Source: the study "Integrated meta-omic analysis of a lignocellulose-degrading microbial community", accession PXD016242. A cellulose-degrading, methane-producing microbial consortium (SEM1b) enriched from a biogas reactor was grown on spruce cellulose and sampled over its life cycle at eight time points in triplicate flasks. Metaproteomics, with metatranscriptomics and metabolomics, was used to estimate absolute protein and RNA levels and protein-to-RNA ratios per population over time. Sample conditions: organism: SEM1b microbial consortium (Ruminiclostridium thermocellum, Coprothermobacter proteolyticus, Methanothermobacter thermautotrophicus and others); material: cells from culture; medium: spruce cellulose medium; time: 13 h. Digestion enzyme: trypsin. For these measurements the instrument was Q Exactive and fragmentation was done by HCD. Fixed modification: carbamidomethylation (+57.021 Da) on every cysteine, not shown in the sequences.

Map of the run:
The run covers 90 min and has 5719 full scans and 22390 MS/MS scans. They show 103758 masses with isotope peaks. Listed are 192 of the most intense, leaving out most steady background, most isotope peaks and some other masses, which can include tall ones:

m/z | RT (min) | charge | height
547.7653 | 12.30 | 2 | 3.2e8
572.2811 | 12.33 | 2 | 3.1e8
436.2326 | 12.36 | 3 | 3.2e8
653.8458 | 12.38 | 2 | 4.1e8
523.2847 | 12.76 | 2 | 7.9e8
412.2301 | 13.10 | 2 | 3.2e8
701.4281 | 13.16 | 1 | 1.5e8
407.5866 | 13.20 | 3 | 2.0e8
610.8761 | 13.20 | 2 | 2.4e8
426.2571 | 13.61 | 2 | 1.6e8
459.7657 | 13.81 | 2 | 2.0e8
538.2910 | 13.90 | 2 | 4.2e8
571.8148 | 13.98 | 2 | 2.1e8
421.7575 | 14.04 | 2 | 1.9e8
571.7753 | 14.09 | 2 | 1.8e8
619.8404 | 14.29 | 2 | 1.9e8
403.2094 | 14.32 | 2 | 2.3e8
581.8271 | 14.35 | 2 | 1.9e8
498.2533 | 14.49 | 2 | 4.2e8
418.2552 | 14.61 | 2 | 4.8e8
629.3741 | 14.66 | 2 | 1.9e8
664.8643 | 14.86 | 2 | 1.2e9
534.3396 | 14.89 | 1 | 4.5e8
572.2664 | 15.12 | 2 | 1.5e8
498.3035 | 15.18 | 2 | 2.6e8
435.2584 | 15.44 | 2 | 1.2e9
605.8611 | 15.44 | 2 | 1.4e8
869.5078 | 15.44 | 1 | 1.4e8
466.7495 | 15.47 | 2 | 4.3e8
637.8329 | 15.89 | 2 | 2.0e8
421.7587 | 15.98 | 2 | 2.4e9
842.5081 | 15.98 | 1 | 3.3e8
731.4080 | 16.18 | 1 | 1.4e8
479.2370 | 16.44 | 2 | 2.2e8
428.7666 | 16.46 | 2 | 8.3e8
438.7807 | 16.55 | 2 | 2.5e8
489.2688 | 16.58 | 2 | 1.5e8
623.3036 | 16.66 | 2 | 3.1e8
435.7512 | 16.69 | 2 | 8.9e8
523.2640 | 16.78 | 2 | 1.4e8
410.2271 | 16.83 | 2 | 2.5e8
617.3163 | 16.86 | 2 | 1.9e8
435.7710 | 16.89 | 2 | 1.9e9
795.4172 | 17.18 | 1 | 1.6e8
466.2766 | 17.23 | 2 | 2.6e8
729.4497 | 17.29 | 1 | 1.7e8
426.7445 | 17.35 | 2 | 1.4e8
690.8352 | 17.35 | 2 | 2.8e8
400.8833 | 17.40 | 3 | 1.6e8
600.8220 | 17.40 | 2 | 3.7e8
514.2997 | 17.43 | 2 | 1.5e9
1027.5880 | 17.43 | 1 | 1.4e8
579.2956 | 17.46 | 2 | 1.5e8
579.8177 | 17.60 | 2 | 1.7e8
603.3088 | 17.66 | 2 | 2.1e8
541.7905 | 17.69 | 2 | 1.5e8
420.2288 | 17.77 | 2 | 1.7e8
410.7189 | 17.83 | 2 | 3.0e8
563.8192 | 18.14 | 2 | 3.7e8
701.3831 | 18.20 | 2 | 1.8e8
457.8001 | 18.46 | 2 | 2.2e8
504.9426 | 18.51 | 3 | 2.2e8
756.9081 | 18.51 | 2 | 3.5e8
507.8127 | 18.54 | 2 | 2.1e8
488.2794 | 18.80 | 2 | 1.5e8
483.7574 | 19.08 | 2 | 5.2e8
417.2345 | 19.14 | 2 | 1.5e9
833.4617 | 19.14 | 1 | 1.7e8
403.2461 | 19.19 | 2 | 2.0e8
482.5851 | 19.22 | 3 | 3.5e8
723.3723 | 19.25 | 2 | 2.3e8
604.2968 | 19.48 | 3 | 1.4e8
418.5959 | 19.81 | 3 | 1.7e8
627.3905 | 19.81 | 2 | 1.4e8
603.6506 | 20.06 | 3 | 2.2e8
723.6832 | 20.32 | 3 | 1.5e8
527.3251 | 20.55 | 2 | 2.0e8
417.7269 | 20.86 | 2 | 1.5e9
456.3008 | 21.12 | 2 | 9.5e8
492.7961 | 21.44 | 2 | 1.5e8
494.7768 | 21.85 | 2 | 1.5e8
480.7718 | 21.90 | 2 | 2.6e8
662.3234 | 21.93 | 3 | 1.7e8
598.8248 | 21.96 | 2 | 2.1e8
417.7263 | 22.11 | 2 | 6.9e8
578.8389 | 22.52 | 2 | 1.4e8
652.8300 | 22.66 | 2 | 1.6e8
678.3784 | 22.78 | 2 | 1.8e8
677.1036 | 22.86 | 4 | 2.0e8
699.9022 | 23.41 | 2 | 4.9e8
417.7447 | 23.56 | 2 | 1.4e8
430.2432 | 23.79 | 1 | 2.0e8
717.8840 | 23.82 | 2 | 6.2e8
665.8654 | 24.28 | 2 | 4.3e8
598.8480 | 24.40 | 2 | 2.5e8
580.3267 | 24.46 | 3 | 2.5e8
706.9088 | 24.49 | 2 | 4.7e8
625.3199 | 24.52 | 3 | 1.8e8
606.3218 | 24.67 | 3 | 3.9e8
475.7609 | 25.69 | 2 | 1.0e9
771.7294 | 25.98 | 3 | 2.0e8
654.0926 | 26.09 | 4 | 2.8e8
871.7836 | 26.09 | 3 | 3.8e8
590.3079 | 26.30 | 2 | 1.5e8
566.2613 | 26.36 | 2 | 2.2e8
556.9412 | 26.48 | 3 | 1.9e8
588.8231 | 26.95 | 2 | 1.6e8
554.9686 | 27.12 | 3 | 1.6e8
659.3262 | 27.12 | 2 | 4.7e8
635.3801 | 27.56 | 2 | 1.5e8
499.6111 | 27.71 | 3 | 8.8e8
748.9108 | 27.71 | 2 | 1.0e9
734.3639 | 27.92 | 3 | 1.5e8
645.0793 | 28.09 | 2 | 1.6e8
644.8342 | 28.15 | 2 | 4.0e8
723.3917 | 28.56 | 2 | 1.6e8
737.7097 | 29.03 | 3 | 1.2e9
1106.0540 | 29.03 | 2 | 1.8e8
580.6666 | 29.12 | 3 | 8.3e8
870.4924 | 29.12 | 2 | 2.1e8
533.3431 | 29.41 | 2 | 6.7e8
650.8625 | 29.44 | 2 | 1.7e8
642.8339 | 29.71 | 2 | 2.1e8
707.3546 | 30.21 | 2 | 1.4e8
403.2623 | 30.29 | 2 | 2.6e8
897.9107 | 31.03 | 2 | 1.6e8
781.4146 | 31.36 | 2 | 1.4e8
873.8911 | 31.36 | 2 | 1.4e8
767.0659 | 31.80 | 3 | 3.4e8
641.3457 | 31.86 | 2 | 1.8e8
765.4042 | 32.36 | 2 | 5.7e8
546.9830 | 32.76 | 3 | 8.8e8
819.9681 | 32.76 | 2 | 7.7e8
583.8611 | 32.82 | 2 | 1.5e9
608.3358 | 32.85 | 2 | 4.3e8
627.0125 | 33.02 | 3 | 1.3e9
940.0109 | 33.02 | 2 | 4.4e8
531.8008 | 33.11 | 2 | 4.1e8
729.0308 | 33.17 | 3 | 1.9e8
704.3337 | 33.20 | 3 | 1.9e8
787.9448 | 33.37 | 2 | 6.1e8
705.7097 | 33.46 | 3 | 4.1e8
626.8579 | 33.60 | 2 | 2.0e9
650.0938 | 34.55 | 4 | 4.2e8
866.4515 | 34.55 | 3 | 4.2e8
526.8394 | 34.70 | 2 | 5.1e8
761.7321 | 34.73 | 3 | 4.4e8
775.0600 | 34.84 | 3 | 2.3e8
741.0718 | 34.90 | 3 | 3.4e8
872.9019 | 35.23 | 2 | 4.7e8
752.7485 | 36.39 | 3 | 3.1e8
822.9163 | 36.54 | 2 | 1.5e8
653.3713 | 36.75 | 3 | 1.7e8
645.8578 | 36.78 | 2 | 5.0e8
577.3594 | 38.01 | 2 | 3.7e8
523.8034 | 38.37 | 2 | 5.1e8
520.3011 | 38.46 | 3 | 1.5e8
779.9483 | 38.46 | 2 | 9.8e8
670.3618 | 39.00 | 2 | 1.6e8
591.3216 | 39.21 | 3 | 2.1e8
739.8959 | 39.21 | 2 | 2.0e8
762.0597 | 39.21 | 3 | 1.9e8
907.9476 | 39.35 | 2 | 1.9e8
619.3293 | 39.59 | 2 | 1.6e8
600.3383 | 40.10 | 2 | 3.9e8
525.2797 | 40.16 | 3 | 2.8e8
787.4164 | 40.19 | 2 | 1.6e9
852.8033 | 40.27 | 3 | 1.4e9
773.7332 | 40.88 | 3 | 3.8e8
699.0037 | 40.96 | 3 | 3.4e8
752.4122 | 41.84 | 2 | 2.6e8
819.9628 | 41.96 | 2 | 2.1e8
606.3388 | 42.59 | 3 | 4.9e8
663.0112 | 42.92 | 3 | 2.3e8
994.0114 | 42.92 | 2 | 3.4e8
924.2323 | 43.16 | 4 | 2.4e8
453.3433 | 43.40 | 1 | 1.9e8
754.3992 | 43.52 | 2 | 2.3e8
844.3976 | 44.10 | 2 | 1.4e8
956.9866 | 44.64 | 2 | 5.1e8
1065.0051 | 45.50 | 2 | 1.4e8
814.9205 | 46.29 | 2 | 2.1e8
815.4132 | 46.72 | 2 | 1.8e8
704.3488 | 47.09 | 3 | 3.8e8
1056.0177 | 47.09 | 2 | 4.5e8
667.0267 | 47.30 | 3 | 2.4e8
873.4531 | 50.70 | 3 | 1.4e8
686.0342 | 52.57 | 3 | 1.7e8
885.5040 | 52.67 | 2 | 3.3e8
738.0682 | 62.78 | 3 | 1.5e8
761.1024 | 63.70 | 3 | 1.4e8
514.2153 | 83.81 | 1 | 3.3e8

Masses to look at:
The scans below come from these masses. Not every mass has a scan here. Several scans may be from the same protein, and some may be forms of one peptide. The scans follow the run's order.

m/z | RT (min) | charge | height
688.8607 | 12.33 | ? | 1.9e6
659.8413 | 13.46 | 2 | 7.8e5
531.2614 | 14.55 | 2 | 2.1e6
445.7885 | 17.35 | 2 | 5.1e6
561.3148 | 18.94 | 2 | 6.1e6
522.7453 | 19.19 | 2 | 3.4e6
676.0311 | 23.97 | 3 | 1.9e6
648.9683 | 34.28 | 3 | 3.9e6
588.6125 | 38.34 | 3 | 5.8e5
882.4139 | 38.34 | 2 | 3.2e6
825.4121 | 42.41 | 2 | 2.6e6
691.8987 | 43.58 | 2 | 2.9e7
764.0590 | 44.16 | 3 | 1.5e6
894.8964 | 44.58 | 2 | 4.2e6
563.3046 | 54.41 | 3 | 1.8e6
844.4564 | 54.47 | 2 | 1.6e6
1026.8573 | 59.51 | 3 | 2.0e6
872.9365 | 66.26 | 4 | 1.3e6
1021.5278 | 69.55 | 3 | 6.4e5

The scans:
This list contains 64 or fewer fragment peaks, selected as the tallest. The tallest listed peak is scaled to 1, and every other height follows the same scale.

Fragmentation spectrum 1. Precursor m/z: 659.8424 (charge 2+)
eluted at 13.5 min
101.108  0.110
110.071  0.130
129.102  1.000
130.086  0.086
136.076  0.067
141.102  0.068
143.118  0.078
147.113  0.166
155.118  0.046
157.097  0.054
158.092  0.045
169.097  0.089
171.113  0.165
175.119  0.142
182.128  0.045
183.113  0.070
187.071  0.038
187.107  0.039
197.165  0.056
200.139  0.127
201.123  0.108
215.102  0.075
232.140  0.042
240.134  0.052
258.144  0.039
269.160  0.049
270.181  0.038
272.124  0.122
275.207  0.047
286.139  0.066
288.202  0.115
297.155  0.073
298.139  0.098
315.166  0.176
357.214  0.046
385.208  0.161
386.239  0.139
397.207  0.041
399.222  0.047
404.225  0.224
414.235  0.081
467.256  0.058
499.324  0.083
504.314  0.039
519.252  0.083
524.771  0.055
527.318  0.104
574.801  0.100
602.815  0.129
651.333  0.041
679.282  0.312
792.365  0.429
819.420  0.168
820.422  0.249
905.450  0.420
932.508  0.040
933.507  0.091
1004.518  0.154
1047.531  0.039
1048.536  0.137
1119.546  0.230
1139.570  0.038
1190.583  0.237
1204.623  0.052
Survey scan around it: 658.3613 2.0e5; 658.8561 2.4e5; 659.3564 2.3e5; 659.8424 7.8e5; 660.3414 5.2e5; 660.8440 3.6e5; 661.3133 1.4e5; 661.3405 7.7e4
Explained peaks: 175.12 y(1) | 232.14 y(2) | 404.23 y(4) | 519.25 y(5) | 679.28 y(6) | 792.37 y(7) | 905.45 y(8) | 1004.52 y(9) | 1119.55 y(10) | 1190.58 y(11) | 200.14 b(2) | 315.17 b(3) | 414.24 b(4) | 527.32 b(5) | 158.09 y(1)-NH3 | 182.13 b(2)-H2O | 183.11 b(2)-NH3 | 297.16 b(3)-H2O | 298.14 b(3)-NH3 | 397.21 b(4)-NH3 | 101.11 a(1) | 386.24 a(4) | 499.32 a(5) | 651.33 p-NH3++ | 187.07 AD internal | 187.11 DV-CO internal | 215.10 DV internal | 286.14 ADV internal | 399.22 ADVL internal
Likeliest peptide: KADVLICDTAGR 99%
Source protein: Signal recognition particle receptor FtsY (ftsY, A3DDY1, Acetivibrio thermocellus)

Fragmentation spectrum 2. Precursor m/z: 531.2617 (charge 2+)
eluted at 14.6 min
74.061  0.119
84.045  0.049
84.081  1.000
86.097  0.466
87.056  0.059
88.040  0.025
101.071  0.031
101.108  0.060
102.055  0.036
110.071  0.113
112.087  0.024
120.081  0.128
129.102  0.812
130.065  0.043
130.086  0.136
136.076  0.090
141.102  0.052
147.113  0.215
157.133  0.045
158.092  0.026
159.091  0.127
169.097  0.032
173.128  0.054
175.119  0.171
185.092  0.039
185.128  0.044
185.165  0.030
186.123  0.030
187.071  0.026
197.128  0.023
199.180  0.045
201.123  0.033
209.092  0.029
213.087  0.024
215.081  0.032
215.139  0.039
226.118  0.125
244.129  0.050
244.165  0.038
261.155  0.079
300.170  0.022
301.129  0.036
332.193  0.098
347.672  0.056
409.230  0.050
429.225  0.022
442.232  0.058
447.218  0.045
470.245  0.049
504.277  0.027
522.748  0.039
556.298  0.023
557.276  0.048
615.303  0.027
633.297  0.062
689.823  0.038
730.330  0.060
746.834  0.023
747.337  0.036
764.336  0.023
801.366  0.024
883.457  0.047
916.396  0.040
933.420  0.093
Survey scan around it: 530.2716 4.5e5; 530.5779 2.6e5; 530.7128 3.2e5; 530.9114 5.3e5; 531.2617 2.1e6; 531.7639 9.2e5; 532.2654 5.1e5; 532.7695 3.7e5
Explained peaks: 147.11 y(1) | 261.16 y(2) | 332.19 y(3) | 447.22 y(4) | 633.30 y(5) | 933.42 y(8) | 186.12 b(2) | 429.23 b(4) | 615.30 b(5) | 730.33 b(6) | 801.37 b(7) | 129.10 y(1)-H2O | 130.09 y(1)-NH3 | 244.13 y(2)-NH3 | 916.40 y(8)-NH3 | 169.10 b(2)-NH3 | 226.12 b(3)-NH3 | 101.11 a(1) | 522.75 p-NH3++ | 301.13 GGW internal | 84.08 Imm-K-NH3 | 87.06 Imm-N | 88.04 Imm-D | 159.09 Imm-W
Likeliest peptide: KGGWWDANK 99%
Source protein: Glycosidase related protein (Cthe_3112, A3DK28, Acetivibrio thermocellus)

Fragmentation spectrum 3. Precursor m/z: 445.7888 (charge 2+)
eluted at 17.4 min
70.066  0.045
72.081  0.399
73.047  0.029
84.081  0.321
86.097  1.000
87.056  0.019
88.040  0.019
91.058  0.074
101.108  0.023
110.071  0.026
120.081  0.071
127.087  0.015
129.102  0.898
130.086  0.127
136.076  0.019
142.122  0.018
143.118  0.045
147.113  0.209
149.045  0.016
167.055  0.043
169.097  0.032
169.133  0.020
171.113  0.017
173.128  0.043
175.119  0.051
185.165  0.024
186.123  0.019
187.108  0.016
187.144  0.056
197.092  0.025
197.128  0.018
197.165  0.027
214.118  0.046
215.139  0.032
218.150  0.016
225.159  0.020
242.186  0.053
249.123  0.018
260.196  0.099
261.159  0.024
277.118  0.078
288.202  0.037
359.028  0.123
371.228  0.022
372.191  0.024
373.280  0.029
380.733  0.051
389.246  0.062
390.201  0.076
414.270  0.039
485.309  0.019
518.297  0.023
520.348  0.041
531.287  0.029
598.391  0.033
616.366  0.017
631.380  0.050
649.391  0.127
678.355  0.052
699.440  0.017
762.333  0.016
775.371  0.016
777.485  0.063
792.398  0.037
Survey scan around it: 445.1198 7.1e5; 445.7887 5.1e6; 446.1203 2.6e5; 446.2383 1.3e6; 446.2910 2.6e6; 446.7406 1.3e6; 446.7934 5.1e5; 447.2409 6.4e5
Explained peaks: 147.11 y(1) | 260.20 y(2) | 373.28 y(3) | 520.35 y(4) | 649.39 y(5) | 777.49 y(6) | 389.25 y(6)++ | 242.19 b(2) | 371.23 b(3) | 518.30 b(4) | 631.38 b(5) | 129.10 y(1)-H2O | 130.09 y(1)-NH3 | 380.73 y(6)-NH3++ | 225.16 b(2)-NH3 | 372.19 EFL-H2O internal | 390.20 EFL internal | 84.08 Imm-K-NH3 | 86.10 Imm-L/I | 101.11 Imm-K | 120.08 Imm-F
Likeliest peptide: LKEFLLK 99%
Source protein: Copper amine oxidase-like domain-containing protein (Cthe_1827, A3DGG9, Acetivibrio thermocellus)

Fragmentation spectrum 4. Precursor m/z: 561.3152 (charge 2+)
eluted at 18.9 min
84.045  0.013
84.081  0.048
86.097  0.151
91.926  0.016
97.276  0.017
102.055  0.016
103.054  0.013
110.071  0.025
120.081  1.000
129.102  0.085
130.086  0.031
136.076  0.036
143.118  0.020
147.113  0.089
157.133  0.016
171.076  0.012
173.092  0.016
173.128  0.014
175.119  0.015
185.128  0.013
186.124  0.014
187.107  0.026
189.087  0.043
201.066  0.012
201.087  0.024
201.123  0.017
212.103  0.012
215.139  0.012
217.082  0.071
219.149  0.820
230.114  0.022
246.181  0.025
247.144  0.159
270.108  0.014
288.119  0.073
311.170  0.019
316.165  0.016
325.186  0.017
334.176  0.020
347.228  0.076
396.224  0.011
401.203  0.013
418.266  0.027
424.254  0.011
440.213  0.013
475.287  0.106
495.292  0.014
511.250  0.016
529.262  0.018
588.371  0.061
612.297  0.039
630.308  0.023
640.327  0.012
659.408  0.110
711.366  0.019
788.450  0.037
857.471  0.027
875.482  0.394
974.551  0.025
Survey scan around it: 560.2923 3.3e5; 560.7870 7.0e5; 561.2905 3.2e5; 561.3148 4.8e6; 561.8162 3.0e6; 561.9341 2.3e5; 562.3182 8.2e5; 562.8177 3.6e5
Explained peaks: 147.11 y(1) | 246.18 y(2) | 347.23 y(3) | 418.27 y(4) | 475.29 y(5) | 588.37 y(6) | 659.41 y(7) | 788.45 y(8) | 875.48 y(9) | 974.55 y(10) | 247.14 b(2) | 334.18 b(3) | 129.10 y(1)-H2O | 130.09 y(1)-NH3 | 857.47 y(9)-H2O | 316.17 b(3)-H2O | 219.15 a(2) | 157.13 AL-CO internal | 173.09 AT internal | 173.13 TV-CO internal | 185.13 AL internal | 187.11 VS internal | 189.09 SE-CO internal | 201.09 EA internal | 201.12 TV internal | 212.10 GAT-H2O internal | 217.08 SE internal | 230.11 GAT internal | 270.11 SEA-H2O internal | 288.12 SEA internal | 401.20 SEAL internal | 84.05 Imm-E-H2O | 84.08 Imm-K-NH3 | 86.10 Imm-L/I | 102.06 Imm-E | 120.08 Imm-F
Likeliest peptide: FVSEALGATVK 99%
Source protein: Copper amine oxidase-like domain-containing protein (Cthe_1827, A3DGG9, Acetivibrio thermocellus)

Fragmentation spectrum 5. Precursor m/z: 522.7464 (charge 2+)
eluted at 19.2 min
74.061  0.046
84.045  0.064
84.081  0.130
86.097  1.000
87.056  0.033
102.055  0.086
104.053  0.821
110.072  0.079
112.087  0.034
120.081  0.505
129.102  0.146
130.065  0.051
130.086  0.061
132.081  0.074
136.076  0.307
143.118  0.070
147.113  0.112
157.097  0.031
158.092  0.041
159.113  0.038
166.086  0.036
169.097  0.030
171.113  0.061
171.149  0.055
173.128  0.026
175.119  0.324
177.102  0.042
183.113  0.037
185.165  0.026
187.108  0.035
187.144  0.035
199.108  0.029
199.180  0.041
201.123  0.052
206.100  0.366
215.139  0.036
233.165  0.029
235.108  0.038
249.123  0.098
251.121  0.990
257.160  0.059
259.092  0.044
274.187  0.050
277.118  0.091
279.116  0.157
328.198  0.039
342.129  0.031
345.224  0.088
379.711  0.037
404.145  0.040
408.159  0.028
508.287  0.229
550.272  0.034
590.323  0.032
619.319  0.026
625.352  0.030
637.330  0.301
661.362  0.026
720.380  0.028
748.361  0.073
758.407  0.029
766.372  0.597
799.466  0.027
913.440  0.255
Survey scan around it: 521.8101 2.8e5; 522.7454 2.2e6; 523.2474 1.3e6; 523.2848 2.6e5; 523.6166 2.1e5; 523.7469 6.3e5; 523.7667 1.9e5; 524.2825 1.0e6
Explained peaks: 175.12 y(1) | 274.19 y(2) | 345.22 y(3) | 508.29 y(4) | 637.33 y(5) | 766.37 y(6) | 913.44 y(7) | 279.12 b(2) | 408.16 b(3) | 158.09 y(1)-NH3 | 257.16 y(2)-NH3 | 328.20 y(3)-NH3 | 619.32 y(5)-H2O | 748.36 y(6)-H2O | 251.12 a(2) | 143.12 AV-CO internal | 171.11 AV internal | 235.11 YA internal | 249.12 FE-CO internal | 259.09 EE internal | 277.12 FE internal | 84.05 Imm-E-H2O | 102.06 Imm-E | 104.05 Imm-M | 112.09 Imm-R-NH3 | 120.08 Imm-F | 136.08 Imm-Y
Likeliest peptide: MFEEYAVR 99%
Source protein: Methyltransferase MtaA/CmuA family (Cthe_2786, A3DJ56, Acetivibrio thermocellus)

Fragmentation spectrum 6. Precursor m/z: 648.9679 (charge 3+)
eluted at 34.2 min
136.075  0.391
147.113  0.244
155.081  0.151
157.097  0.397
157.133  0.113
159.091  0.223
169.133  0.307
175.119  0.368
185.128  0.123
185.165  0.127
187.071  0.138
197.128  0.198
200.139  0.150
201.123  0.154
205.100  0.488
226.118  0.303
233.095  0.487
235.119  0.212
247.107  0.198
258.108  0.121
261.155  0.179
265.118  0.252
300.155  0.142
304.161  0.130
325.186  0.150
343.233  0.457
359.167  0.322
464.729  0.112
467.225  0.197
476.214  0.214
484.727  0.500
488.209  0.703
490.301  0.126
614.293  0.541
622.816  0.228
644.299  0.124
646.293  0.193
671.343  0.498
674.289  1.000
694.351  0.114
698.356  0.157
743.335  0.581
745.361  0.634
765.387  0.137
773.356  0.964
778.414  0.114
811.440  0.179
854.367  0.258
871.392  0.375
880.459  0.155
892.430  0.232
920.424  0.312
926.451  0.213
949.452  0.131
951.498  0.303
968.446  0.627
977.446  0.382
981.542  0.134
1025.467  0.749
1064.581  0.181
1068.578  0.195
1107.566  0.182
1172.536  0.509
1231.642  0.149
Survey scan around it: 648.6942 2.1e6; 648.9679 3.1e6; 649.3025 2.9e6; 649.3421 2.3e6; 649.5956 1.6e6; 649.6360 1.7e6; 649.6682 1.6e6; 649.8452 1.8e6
Explained peaks: 175.12 y(1) | 304.16 y(2) | 467.23 y(3) | 614.29 y(4) | 743.34 y(5) | 871.39 y(6) | 968.45 y(7) | 484.73 y(7)++ | 1025.47 y(8) | 1172.54 y(9) | 359.17 b(3) | 488.21 b(4) | 674.29 b(5) | 773.36 b(6) | 920.42 b(7) | 977.45 b(8) | 854.37 y(6)-NH3 | 476.21 y(7)-NH3++ | 646.29 a(5) | 745.36 a(6) | 892.43 a(7) | 949.45 a(8) | 155.08 GP internal | 226.12 PQ internal | 258.11 QE internal | 136.08 Imm-Y | 159.09 Imm-W
Likeliest peptide: RSDEWVFGPQEFYER 99%
Source protein: Glycosidase related protein (Cthe_3112, A3DK28, Acetivibrio thermocellus)

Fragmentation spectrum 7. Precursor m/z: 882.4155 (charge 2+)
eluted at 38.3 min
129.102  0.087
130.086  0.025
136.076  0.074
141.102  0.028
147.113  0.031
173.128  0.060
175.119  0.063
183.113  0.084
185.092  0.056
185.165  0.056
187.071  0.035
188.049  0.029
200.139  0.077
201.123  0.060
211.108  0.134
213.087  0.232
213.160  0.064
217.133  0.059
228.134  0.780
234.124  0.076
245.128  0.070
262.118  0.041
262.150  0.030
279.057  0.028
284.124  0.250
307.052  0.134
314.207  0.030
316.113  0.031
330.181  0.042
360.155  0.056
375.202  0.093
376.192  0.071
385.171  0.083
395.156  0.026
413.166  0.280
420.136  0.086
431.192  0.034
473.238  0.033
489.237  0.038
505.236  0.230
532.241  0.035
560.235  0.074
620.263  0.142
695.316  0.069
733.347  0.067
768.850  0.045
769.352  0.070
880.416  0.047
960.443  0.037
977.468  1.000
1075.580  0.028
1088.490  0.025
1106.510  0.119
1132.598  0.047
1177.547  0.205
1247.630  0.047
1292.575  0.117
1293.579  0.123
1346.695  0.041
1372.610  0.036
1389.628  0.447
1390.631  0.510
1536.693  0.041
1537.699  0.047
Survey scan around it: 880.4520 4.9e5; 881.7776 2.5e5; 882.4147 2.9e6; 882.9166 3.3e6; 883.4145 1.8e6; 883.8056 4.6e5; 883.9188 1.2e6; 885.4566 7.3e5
Explained peaks: 175.12 y(1) | 262.15 y(2) | 376.19 y(3) | 505.24 y(4) | 620.26 y(5) | 733.35 y(6) | 880.42 y(7) | 977.47 y(8) | 489.24 y(8)++ | 1106.51 y(9) | 1177.55 y(10) | 1292.58 y(11) | 1389.63 y(12) | 695.32 y(12)++ | 1536.69 y(13) | 768.85 y(13)++ | 228.13 b(2) | 375.20 b(3) | 960.44 y(8)-NH3 | 1088.49 y(9)-H2O | 1372.61 y(12)-NH3 | 211.11 b(2)-NH3 | 769.35 b(7)-H2O | 200.14 a(2) | 185.09 PD-CO internal | 187.07 DA internal | 213.09 PD internal | 217.13 FP-CO internal | 234.12 NF-CO internal | 245.13 FP internal | 262.12 NF internal | 284.12 PDA internal | 316.11 DAE internal | 360.16 FPD internal | 413.17 PDAE internal | 431.19 FPDA internal | 473.24 PFID internal | 1293.58 y(11) isotope | 1390.63 y(12) isotope | 1537.70 y(13) isotope
Likeliest peptide: INFPDAEPFIDENSR 99%
Source protein: Copper amine oxidase-like domain-containing protein (Cthe_1827, A3DGG9, Acetivibrio thermocellus)

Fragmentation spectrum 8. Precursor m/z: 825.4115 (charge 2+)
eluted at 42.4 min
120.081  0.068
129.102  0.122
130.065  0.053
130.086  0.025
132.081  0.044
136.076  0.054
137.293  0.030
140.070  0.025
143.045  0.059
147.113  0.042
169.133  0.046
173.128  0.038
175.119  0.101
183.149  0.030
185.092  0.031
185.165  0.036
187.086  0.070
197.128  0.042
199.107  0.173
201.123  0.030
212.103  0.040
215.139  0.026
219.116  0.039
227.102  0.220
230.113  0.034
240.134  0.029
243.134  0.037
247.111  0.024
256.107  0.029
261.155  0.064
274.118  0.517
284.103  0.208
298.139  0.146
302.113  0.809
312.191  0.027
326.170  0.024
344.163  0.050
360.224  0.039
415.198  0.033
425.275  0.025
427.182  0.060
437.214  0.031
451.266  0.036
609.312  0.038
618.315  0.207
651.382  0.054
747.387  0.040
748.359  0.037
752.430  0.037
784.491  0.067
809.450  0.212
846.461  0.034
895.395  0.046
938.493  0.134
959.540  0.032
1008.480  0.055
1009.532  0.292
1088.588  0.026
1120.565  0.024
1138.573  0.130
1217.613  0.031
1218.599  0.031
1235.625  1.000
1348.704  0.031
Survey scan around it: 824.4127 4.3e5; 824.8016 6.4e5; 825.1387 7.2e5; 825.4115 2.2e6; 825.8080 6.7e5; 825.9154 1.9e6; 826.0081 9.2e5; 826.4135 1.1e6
Explained peaks: none
Likeliest peptide: unidentified
Seems to contain ions of: IGEHPDVM(ox)LPVM(ox)VCQDGFITSHAIENIELVEDEKVK (5+, m/z 825.61): 147.11 y(1) | 437.21 b(4) | 747.39 y(6) | 748.36 b(7) | 846.46 y(7) | 895.40 b(8) | 959.54 y(8) | 1008.48 b(9) | 1088.59 y(9)

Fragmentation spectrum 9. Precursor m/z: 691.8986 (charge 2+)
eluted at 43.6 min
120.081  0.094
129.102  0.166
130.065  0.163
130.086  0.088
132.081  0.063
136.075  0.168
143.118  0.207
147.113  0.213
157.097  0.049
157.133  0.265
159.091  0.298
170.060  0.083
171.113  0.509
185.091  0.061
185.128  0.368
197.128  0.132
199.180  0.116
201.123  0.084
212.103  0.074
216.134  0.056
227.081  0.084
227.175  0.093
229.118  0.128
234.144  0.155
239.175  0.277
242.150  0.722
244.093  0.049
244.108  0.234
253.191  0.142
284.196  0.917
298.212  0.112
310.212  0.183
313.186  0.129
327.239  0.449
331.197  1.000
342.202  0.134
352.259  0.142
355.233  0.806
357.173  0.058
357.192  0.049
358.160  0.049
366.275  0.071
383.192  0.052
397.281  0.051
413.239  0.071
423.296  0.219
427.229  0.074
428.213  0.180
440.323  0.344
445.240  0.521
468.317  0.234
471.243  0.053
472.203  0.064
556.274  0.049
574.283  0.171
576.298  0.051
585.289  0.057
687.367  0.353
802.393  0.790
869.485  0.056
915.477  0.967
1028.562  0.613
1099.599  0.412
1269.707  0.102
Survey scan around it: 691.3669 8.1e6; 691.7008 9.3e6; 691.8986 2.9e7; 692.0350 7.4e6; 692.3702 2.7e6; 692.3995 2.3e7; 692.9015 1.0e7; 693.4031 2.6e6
Explained peaks: 147.11 y(1) | 234.14 y(2) | 331.20 y(3) | 445.24 y(4) | 574.28 y(5) | 687.37 y(6) | 802.39 y(7) | 915.48 y(8) | 1028.56 y(9) | 1099.60 y(10) | 1269.71 y(12) | 171.11 b(2) | 284.20 b(3) | 355.23 b(4) | 468.32 b(5) | 129.10 y(1)-H2O | 130.09 y(1)-NH3 | 216.13 y(2)-H2O | 313.19 y(3)-H2O | 427.23 y(4)-H2O | 428.21 y(4)-NH3 | 556.27 y(5)-H2O | 143.12 a(2) | 327.24 a(4) | 440.32 a(5) | 157.10 PS-CO internal | 157.13 LA-CO internal | 185.09 PS internal | 185.13 LA internal | 199.18 LL-CO internal | 201.12 LD-CO internal | 212.10 NP internal | 227.18 LL internal | 229.12 LD internal | 242.15 GLA internal | 244.09 EN internal | 298.21 LAL internal | 342.20 LLD internal | 358.16 DLE internal | 413.24 ALLD internal | 471.24 LDLE internal | 472.20 DLEN internal
Likeliest peptide: LGLALLDLENPSK 99%
Source protein: Glycosidase related protein (Cthe_3112, A3DK28, Acetivibrio thermocellus)

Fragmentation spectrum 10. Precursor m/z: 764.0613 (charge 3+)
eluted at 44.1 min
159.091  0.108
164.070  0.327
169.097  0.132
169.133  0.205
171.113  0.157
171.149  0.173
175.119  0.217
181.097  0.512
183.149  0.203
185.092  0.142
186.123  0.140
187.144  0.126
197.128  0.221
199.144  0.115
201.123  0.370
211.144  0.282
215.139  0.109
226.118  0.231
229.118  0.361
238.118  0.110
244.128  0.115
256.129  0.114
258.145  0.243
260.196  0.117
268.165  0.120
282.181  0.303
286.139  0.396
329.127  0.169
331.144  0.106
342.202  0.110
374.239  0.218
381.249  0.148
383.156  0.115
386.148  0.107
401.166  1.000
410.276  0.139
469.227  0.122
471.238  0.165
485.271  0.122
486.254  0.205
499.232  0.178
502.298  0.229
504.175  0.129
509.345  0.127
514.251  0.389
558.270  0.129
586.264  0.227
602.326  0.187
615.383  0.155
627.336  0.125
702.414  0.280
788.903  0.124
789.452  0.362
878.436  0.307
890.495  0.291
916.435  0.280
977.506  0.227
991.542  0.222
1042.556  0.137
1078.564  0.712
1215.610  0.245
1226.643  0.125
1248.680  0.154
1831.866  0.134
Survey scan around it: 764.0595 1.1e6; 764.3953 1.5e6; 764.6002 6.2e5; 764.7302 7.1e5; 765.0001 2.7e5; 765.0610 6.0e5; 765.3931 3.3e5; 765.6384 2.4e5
Explained peaks: 260.20 y(2) | 374.24 y(3) | 502.30 y(4) | 615.38 y(5) | 702.41 y(6) | 789.45 y(7) | 890.50 y(8) | 991.54 y(9) | 1078.56 y(10) | 1248.68 y(12) | 788.90 y(15)++ | 286.14 b(3) | 401.17 b(4) | 514.25 b(5) | 627.34 b(6) | 485.27 y(4)-NH3 | 383.16 b(4)-H2O | 258.15 a(3) | 486.25 a(5) | 238.12 SPA-H2O internal | 256.13 SPA internal | 329.13 PAC internal | 331.14 CGL internal | 342.20 IDI internal | 386.15 PACG internal | 499.23 PACGL internal | 586.26 PACGLS internal
Likeliest peptide: DGIDIISPACGLSTTSSIQNIK 99%
Source protein: Methyltransferase MtaA/CmuA family (Cthe_2786, A3DJ56, Acetivibrio thermocellus)

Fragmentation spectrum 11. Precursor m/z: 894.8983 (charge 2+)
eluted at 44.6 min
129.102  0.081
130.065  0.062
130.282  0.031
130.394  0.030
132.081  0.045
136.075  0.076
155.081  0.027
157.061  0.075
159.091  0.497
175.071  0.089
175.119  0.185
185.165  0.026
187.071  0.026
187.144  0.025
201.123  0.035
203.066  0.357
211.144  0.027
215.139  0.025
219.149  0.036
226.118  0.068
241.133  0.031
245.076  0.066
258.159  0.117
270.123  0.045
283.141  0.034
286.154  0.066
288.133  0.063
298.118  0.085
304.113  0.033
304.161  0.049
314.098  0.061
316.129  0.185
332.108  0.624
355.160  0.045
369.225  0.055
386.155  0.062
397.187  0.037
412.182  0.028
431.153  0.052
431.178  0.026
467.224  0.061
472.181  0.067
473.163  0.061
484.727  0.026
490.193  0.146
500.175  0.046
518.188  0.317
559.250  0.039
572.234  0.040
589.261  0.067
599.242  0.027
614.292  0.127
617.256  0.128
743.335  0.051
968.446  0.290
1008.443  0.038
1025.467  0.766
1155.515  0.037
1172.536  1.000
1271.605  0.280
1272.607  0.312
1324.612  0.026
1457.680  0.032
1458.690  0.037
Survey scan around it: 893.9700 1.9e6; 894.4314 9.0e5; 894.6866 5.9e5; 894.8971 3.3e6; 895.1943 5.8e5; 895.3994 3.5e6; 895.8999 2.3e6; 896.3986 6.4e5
Relative to scan 6, this peptide measures about 156.10 Da lighter. The peaks in common include scan 6's y(2), y(3), y(4), y(5), y(7), y(7)++, y(8) and y(9). Moved by the same mass: scan 6's b(3) to 203.07 (b(2) here), b(4) to 332.11 (b(3) here), b(5) to 518.19 (b(4) here), b(6) to 617.26 (b(5) here).
Explained peaks: 175.12 y(1) | 304.16 y(2) | 467.22 y(3) | 614.29 y(4) | 743.34 y(5) | 968.45 y(7) | 484.73 y(7)++ | 1025.47 y(8) | 1172.54 y(9) | 1271.61 y(10) | 1457.68 y(11) | 203.07 b(2) | 332.11 b(3) | 518.19 b(4) | 617.26 b(5) | 286.15 y(2)-H2O | 1008.44 y(8)-NH3 | 1155.52 y(9)-NH3 | 314.10 b(3)-H2O | 500.18 b(4)-H2O | 599.24 b(5)-H2O | 175.07 a(2) | 304.11 a(3) | 490.19 a(4) | 589.26 a(5) | 155.08 GP internal | 226.12 PQ internal | 245.08 DE internal | 283.14 GPQ internal | 288.13 EW-CO internal | 298.12 EW-H2O internal | 316.13 EW internal | 355.16 PQE internal | 412.18 GPQE internal | 431.15 DEW internal | 136.08 Imm-Y | 159.09 Imm-W | 1272.61 y(10) isotope | 1458.69 y(11) isotope
Likeliest peptide: SDEWVFGPQEFYER 99%
Source protein: Glycosidase related protein (Cthe_3112, A3DK28, Acetivibrio thermocellus)

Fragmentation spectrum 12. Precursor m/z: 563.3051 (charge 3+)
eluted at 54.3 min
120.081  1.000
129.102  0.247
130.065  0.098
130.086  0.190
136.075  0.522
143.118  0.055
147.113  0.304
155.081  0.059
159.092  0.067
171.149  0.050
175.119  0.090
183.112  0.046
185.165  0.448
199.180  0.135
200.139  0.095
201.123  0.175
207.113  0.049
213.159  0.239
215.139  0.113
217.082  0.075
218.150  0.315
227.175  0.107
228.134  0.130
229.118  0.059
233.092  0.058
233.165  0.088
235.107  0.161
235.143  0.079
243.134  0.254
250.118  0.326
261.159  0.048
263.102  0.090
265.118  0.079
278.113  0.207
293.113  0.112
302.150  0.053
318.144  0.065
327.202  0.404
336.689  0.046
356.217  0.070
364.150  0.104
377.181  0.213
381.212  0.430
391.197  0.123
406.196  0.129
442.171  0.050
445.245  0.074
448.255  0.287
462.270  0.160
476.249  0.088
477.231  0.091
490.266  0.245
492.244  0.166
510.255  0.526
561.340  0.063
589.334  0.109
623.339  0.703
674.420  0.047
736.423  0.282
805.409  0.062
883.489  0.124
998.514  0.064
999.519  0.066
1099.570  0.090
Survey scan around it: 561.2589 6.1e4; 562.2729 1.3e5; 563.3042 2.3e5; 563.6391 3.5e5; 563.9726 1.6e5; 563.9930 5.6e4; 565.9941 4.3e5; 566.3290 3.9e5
Explained peaks: 147.11 y(1) | 218.15 y(2) | 381.21 y(3) | 510.26 y(4) | 623.34 y(5) | 736.42 y(6) | 883.49 y(7) | 998.51 y(8) | 1099.57 y(9) | 213.16 b(2) | 327.20 b(3) | 490.27 b(4) | 589.33 b(5) | 805.41 b(7) | 129.10 y(1)-H2O | 130.09 y(1)-NH3 | 200.14 y(2)-H2O | 201.12 y(2)-NH3 | 492.24 y(4)-H2O | 185.17 a(2) | 462.27 a(4) | 561.34 a(5) | 199.18 LI-CO internal | 207.11 YA-CO internal | 215.14 IE-CO internal | 217.08 TD internal | 227.18 LI internal | 228.13 IN internal | 233.17 FL-CO internal | 235.11 YA internal | 243.13 IE internal | 250.12 NY-CO internal | 261.16 FL internal | 263.10 DF internal | 265.12 EY-CO internal | 278.11 NY internal | 293.11 EY internal | 356.22 LIE internal | 364.15 TDF internal | 377.18 NYV internal | 391.20 INY internal | 406.20 IEY internal | 477.23 TDFL internal | 120.08 Imm-F | 136.08 Imm-Y | 999.52 y(8) isotope
Likeliest peptide: VINYVTDFLIEYAK 99%
Source protein: Methyltransferase MtaA/CmuA family (Cthe_2786, A3DJ56, Acetivibrio thermocellus)

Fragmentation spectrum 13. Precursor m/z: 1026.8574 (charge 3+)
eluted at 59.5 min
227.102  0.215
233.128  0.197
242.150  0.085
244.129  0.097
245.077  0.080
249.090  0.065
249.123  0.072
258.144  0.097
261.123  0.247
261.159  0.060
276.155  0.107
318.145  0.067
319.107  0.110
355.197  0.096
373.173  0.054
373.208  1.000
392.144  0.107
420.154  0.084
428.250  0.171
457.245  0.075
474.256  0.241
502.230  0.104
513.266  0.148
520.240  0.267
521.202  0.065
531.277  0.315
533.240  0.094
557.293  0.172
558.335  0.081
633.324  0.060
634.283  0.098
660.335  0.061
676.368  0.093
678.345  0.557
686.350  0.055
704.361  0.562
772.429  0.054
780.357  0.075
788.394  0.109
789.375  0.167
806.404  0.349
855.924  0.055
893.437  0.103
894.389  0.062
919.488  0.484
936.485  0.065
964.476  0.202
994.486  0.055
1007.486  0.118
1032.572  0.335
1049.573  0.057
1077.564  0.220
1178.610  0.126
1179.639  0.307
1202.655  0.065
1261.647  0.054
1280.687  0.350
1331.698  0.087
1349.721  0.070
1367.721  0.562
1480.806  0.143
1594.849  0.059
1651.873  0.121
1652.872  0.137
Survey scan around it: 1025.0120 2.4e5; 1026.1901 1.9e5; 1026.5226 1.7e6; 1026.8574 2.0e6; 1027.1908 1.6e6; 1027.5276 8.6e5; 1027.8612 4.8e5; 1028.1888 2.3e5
Explained peaks: 276.16 y(2) | 373.21 y(3) | 474.26 y(4) | 531.28 y(5) | 678.35 y(6) | 806.40 y(7) | 919.49 y(8) | 1032.57 y(9) | 1179.64 y(10) | 1280.69 y(11) | 1367.72 y(12) | 1480.81 y(13) | 1594.85 y(14) | 1651.87 y(15) | 428.25 b(4) | 557.29 b(5) | 704.36 b(6) | 964.48 b(8) | 1077.56 b(9) | 1178.61 b(10) | 855.92 b(15)++ | 258.14 y(2)-H2O | 355.20 y(3)-H2O | 513.27 y(5)-H2O | 660.34 y(6)-H2O | 788.39 y(7)-H2O | 789.38 y(7)-NH3 | 1349.72 y(12)-H2O | 686.35 b(6)-H2O | 1261.65 b(11)-H2O | 676.37 a(6) | 936.49 a(8) | 1049.57 a(9) | 227.10 PE internal | 233.13 PY-CO internal | 242.15 LQ internal | 244.13 KD internal | 245.08 DE internal | 249.09 TM(ox) internal | 249.12 TF internal | 261.12 PY internal | 261.16 FL internal | 319.11 M(ox)GN internal | 373.17 KDE internal | 392.14 DEF internal | 420.15 TM(ox)GN internal | 520.24 KDEF internal | 1652.87 y(15) isotope
Likeliest peptide: ALKDEFPYLTTM(ox)GNLSTFLLQFGTPEK with an M+1 precursor 99%
Source protein: Methyltransferase MtaA/CmuA family (Cthe_2786, A3DJ56, Acetivibrio thermocellus)

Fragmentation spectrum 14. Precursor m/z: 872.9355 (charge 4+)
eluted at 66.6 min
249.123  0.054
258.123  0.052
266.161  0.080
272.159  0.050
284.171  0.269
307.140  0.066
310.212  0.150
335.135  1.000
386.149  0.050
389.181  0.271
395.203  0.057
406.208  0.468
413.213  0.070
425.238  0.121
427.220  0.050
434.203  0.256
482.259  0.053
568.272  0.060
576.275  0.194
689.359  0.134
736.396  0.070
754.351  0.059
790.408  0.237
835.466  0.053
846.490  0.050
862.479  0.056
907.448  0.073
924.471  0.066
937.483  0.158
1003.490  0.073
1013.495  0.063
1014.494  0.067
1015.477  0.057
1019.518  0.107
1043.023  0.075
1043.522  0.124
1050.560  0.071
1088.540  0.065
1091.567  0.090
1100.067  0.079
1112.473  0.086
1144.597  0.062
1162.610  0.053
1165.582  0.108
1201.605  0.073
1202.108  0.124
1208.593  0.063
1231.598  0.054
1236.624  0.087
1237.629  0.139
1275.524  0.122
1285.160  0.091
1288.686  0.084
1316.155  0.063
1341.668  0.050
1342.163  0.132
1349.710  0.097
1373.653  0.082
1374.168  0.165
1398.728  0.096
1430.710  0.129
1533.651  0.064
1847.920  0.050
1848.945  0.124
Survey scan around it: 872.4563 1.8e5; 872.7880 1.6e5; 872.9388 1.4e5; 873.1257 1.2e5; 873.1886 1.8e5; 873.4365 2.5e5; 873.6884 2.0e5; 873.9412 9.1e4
Explained peaks: none
Likeliest peptide: unknown

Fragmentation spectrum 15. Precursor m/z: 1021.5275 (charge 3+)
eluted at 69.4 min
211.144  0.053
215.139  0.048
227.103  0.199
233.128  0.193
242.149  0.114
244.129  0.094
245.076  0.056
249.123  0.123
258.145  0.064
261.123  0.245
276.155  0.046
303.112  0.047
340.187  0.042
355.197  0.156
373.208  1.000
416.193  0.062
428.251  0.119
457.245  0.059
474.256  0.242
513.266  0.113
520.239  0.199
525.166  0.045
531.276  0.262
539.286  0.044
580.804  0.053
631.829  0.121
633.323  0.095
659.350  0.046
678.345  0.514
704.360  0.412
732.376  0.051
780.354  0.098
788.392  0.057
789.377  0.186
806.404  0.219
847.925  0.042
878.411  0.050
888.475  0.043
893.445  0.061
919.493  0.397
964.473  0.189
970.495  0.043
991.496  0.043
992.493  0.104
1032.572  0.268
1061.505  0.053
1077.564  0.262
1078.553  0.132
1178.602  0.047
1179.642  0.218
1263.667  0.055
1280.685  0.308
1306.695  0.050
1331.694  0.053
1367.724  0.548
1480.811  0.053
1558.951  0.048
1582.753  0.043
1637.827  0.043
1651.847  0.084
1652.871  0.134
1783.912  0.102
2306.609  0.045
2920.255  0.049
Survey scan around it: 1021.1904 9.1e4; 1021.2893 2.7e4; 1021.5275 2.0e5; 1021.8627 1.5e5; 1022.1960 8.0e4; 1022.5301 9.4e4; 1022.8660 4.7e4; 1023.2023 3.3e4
Explained peaks: 276.16 y(2) | 373.21 y(3) | 474.26 y(4) | 531.28 y(5) | 678.35 y(6) | 806.40 y(7) | 919.49 y(8) | 1032.57 y(9) | 1179.64 y(10) | 1280.69 y(11) | 1367.72 y(12) | 1480.81 y(13) | 1651.85 y(15) | 428.25 b(4) | 704.36 b(6) | 964.47 b(8) | 1077.56 b(9) | 539.29 b(9)++ | 1178.60 b(10) | 847.93 b(15)++ | 258.15 y(2)-H2O | 355.20 y(3)-H2O | 513.27 y(5)-H2O | 788.39 y(7)-H2O | 789.38 y(7)-NH3 | 1263.67 y(11)-NH3 | 580.80 b(10)-H2O++ | 215.14 LT internal | 227.10 PE internal | 233.13 PY-CO internal | 242.15 LQ internal | 244.13 KD internal | 245.08 DE internal | 249.12 TF internal | 261.12 PY internal | 303.11 MGN internal | 416.19 MGNL internal | 520.24 KDEF internal
Likeliest peptide: ALKDEFPYLTTMGNLSTFLLQFGTPEK with an M+1 precursor 90%; else ALKDEFPYLTTMGN(deam)LSTFLLQFGTPEK 10%
A deamidated peptide is hard to tell from a heavier isotope of the unmodified one.
Source protein: Methyltransferase MtaA/CmuA family (Cthe_2786, A3DJ56, Acetivibrio thermocellus)

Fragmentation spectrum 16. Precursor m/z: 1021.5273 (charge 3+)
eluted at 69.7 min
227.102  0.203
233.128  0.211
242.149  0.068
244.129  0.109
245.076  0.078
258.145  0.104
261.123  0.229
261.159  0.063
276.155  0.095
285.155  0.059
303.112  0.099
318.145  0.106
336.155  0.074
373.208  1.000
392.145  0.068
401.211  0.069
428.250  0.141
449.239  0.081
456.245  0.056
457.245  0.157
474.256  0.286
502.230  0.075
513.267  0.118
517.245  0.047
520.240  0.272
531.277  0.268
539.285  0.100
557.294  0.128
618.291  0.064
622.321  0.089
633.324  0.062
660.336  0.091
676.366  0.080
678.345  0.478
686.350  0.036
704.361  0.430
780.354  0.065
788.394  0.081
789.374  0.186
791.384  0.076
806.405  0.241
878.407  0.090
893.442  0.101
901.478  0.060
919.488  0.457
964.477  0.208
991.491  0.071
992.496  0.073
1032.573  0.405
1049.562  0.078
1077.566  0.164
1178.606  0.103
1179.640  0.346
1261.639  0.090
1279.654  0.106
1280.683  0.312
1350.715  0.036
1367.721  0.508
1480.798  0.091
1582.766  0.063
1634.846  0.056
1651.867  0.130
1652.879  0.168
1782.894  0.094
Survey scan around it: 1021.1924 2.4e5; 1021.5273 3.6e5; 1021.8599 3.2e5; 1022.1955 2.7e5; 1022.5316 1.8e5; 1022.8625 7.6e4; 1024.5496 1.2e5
Explained peaks: 276.16 y(2) | 373.21 y(3) | 474.26 y(4) | 531.28 y(5) | 678.35 y(6) | 806.41 y(7) | 919.49 y(8) | 1032.57 y(9) | 1179.64 y(10) | 1280.68 y(11) | 1367.72 y(12) | 1480.80 y(13) | 1651.87 y(15) | 1782.89 y(16) | 428.25 b(4) | 557.29 b(5) | 704.36 b(6) | 401.21 b(7)++ | 964.48 b(8) | 1077.57 b(9) | 539.29 b(9)++ | 1178.61 b(10) | 1279.65 b(11) | 791.38 b(14)++ | 258.15 y(2)-H2O | 456.25 y(4)-H2O | 513.27 y(5)-H2O | 660.34 y(6)-H2O | 788.39 y(7)-H2O | 789.37 y(7)-NH3 | 901.48 y(8)-H2O | 1634.85 y(15)-NH3 | 686.35 b(6)-H2O | 1261.64 b(11)-H2O | 676.37 a(6) | 1049.56 a(9) | 227.10 PE internal | 233.13 PY-CO internal | 242.15 LQ internal | 244.13 KD internal | 245.08 DE internal | 261.12 PY internal | 261.16 FL internal | 285.16 GNL internal | 303.11 MGN internal | 318.15 STF-H2O internal | 336.16 STF internal | 392.15 DEF internal | 449.24 LSTF internal | 520.24 KDEF internal | 1652.88 y(15) isotope
Likeliest peptide: ALKDEFPYLTTMGNLSTFLLQFGTPEK with an M+1 precursor 99%
Source protein: Methyltransferase MtaA/CmuA family (Cthe_2786, A3DJ56, Acetivibrio thermocellus)

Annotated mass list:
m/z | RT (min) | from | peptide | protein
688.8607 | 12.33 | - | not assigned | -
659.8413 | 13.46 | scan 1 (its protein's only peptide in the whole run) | KADVLICDTAGR | ftsY (rests on one peptide)
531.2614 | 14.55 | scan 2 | KGGWWDANK | Glycosidase related protein (A3DK28)
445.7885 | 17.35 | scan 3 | LKEFLLK | Copper amine oxidase-like domain-containing protein (A3DGG9)
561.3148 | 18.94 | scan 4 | FVSEALGATVK | Copper amine oxidase-like domain-containing protein (A3DGG9)
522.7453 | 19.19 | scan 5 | MFEEYAVR | Methyltransferase MtaA/CmuA family (A3DJ56)
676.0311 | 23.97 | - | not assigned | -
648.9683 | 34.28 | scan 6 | RSDEWVFGPQEFYER | Glycosidase related protein (A3DK28)
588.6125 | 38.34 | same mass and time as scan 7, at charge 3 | INFPDAEPFIDENSR | Copper amine oxidase-like domain-containing protein (A3DGG9)
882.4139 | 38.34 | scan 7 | INFPDAEPFIDENSR | Copper amine oxidase-like domain-containing protein (A3DGG9)
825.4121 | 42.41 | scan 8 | not assigned | -
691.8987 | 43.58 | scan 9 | LGLALLDLENPSK | Glycosidase related protein (A3DK28)
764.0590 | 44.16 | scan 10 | DGIDIISPACGLSTTSSIQNIK | Methyltransferase MtaA/CmuA family (A3DJ56)
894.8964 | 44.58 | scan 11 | SDEWVFGPQEFYER | Glycosidase related protein (A3DK28)
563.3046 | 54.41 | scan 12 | VINYVTDFLIEYAK | Methyltransferase MtaA/CmuA family (A3DJ56)
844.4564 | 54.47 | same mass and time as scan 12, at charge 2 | VINYVTDFLIEYAK | Methyltransferase MtaA/CmuA family (A3DJ56)
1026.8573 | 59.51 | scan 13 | ALKDEFPYLTTM(ox)GNLSTFLLQFGTPEK with an M+1 precursor | Methyltransferase MtaA/CmuA family (A3DJ56)
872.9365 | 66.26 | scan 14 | not assigned | -
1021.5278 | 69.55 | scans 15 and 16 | ALKDEFPYLTTMGNLSTFLLQFGTPEK with an M+1 precursor | Methyltransferase MtaA/CmuA family (A3DJ56)

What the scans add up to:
- Scans 2, 6, 9 and 11: 4 peptides of Glycosidase related protein (Cthe_3112, A3DK28, Acetivibrio thermocellus). These scans cover residues 206-214, 246-258 and 262-276 of its 330 residues.
- Scans 3, 4 and 7: 3 peptides of Copper amine oxidase-like domain-containing protein (Cthe_1827, A3DGG9, Acetivibrio thermocellus). These scans cover residues 38-52, 121-131 and 183-189 of its 323 residues.
- Scans 5, 10, 12, 13, 15 and 16: 4 peptides of Methyltransferase MtaA/CmuA family (Cthe_2786, A3DJ56, Acetivibrio thermocellus). These scans cover residues 178-191, 217-224, 273-299 and 310-331 of its 355 residues.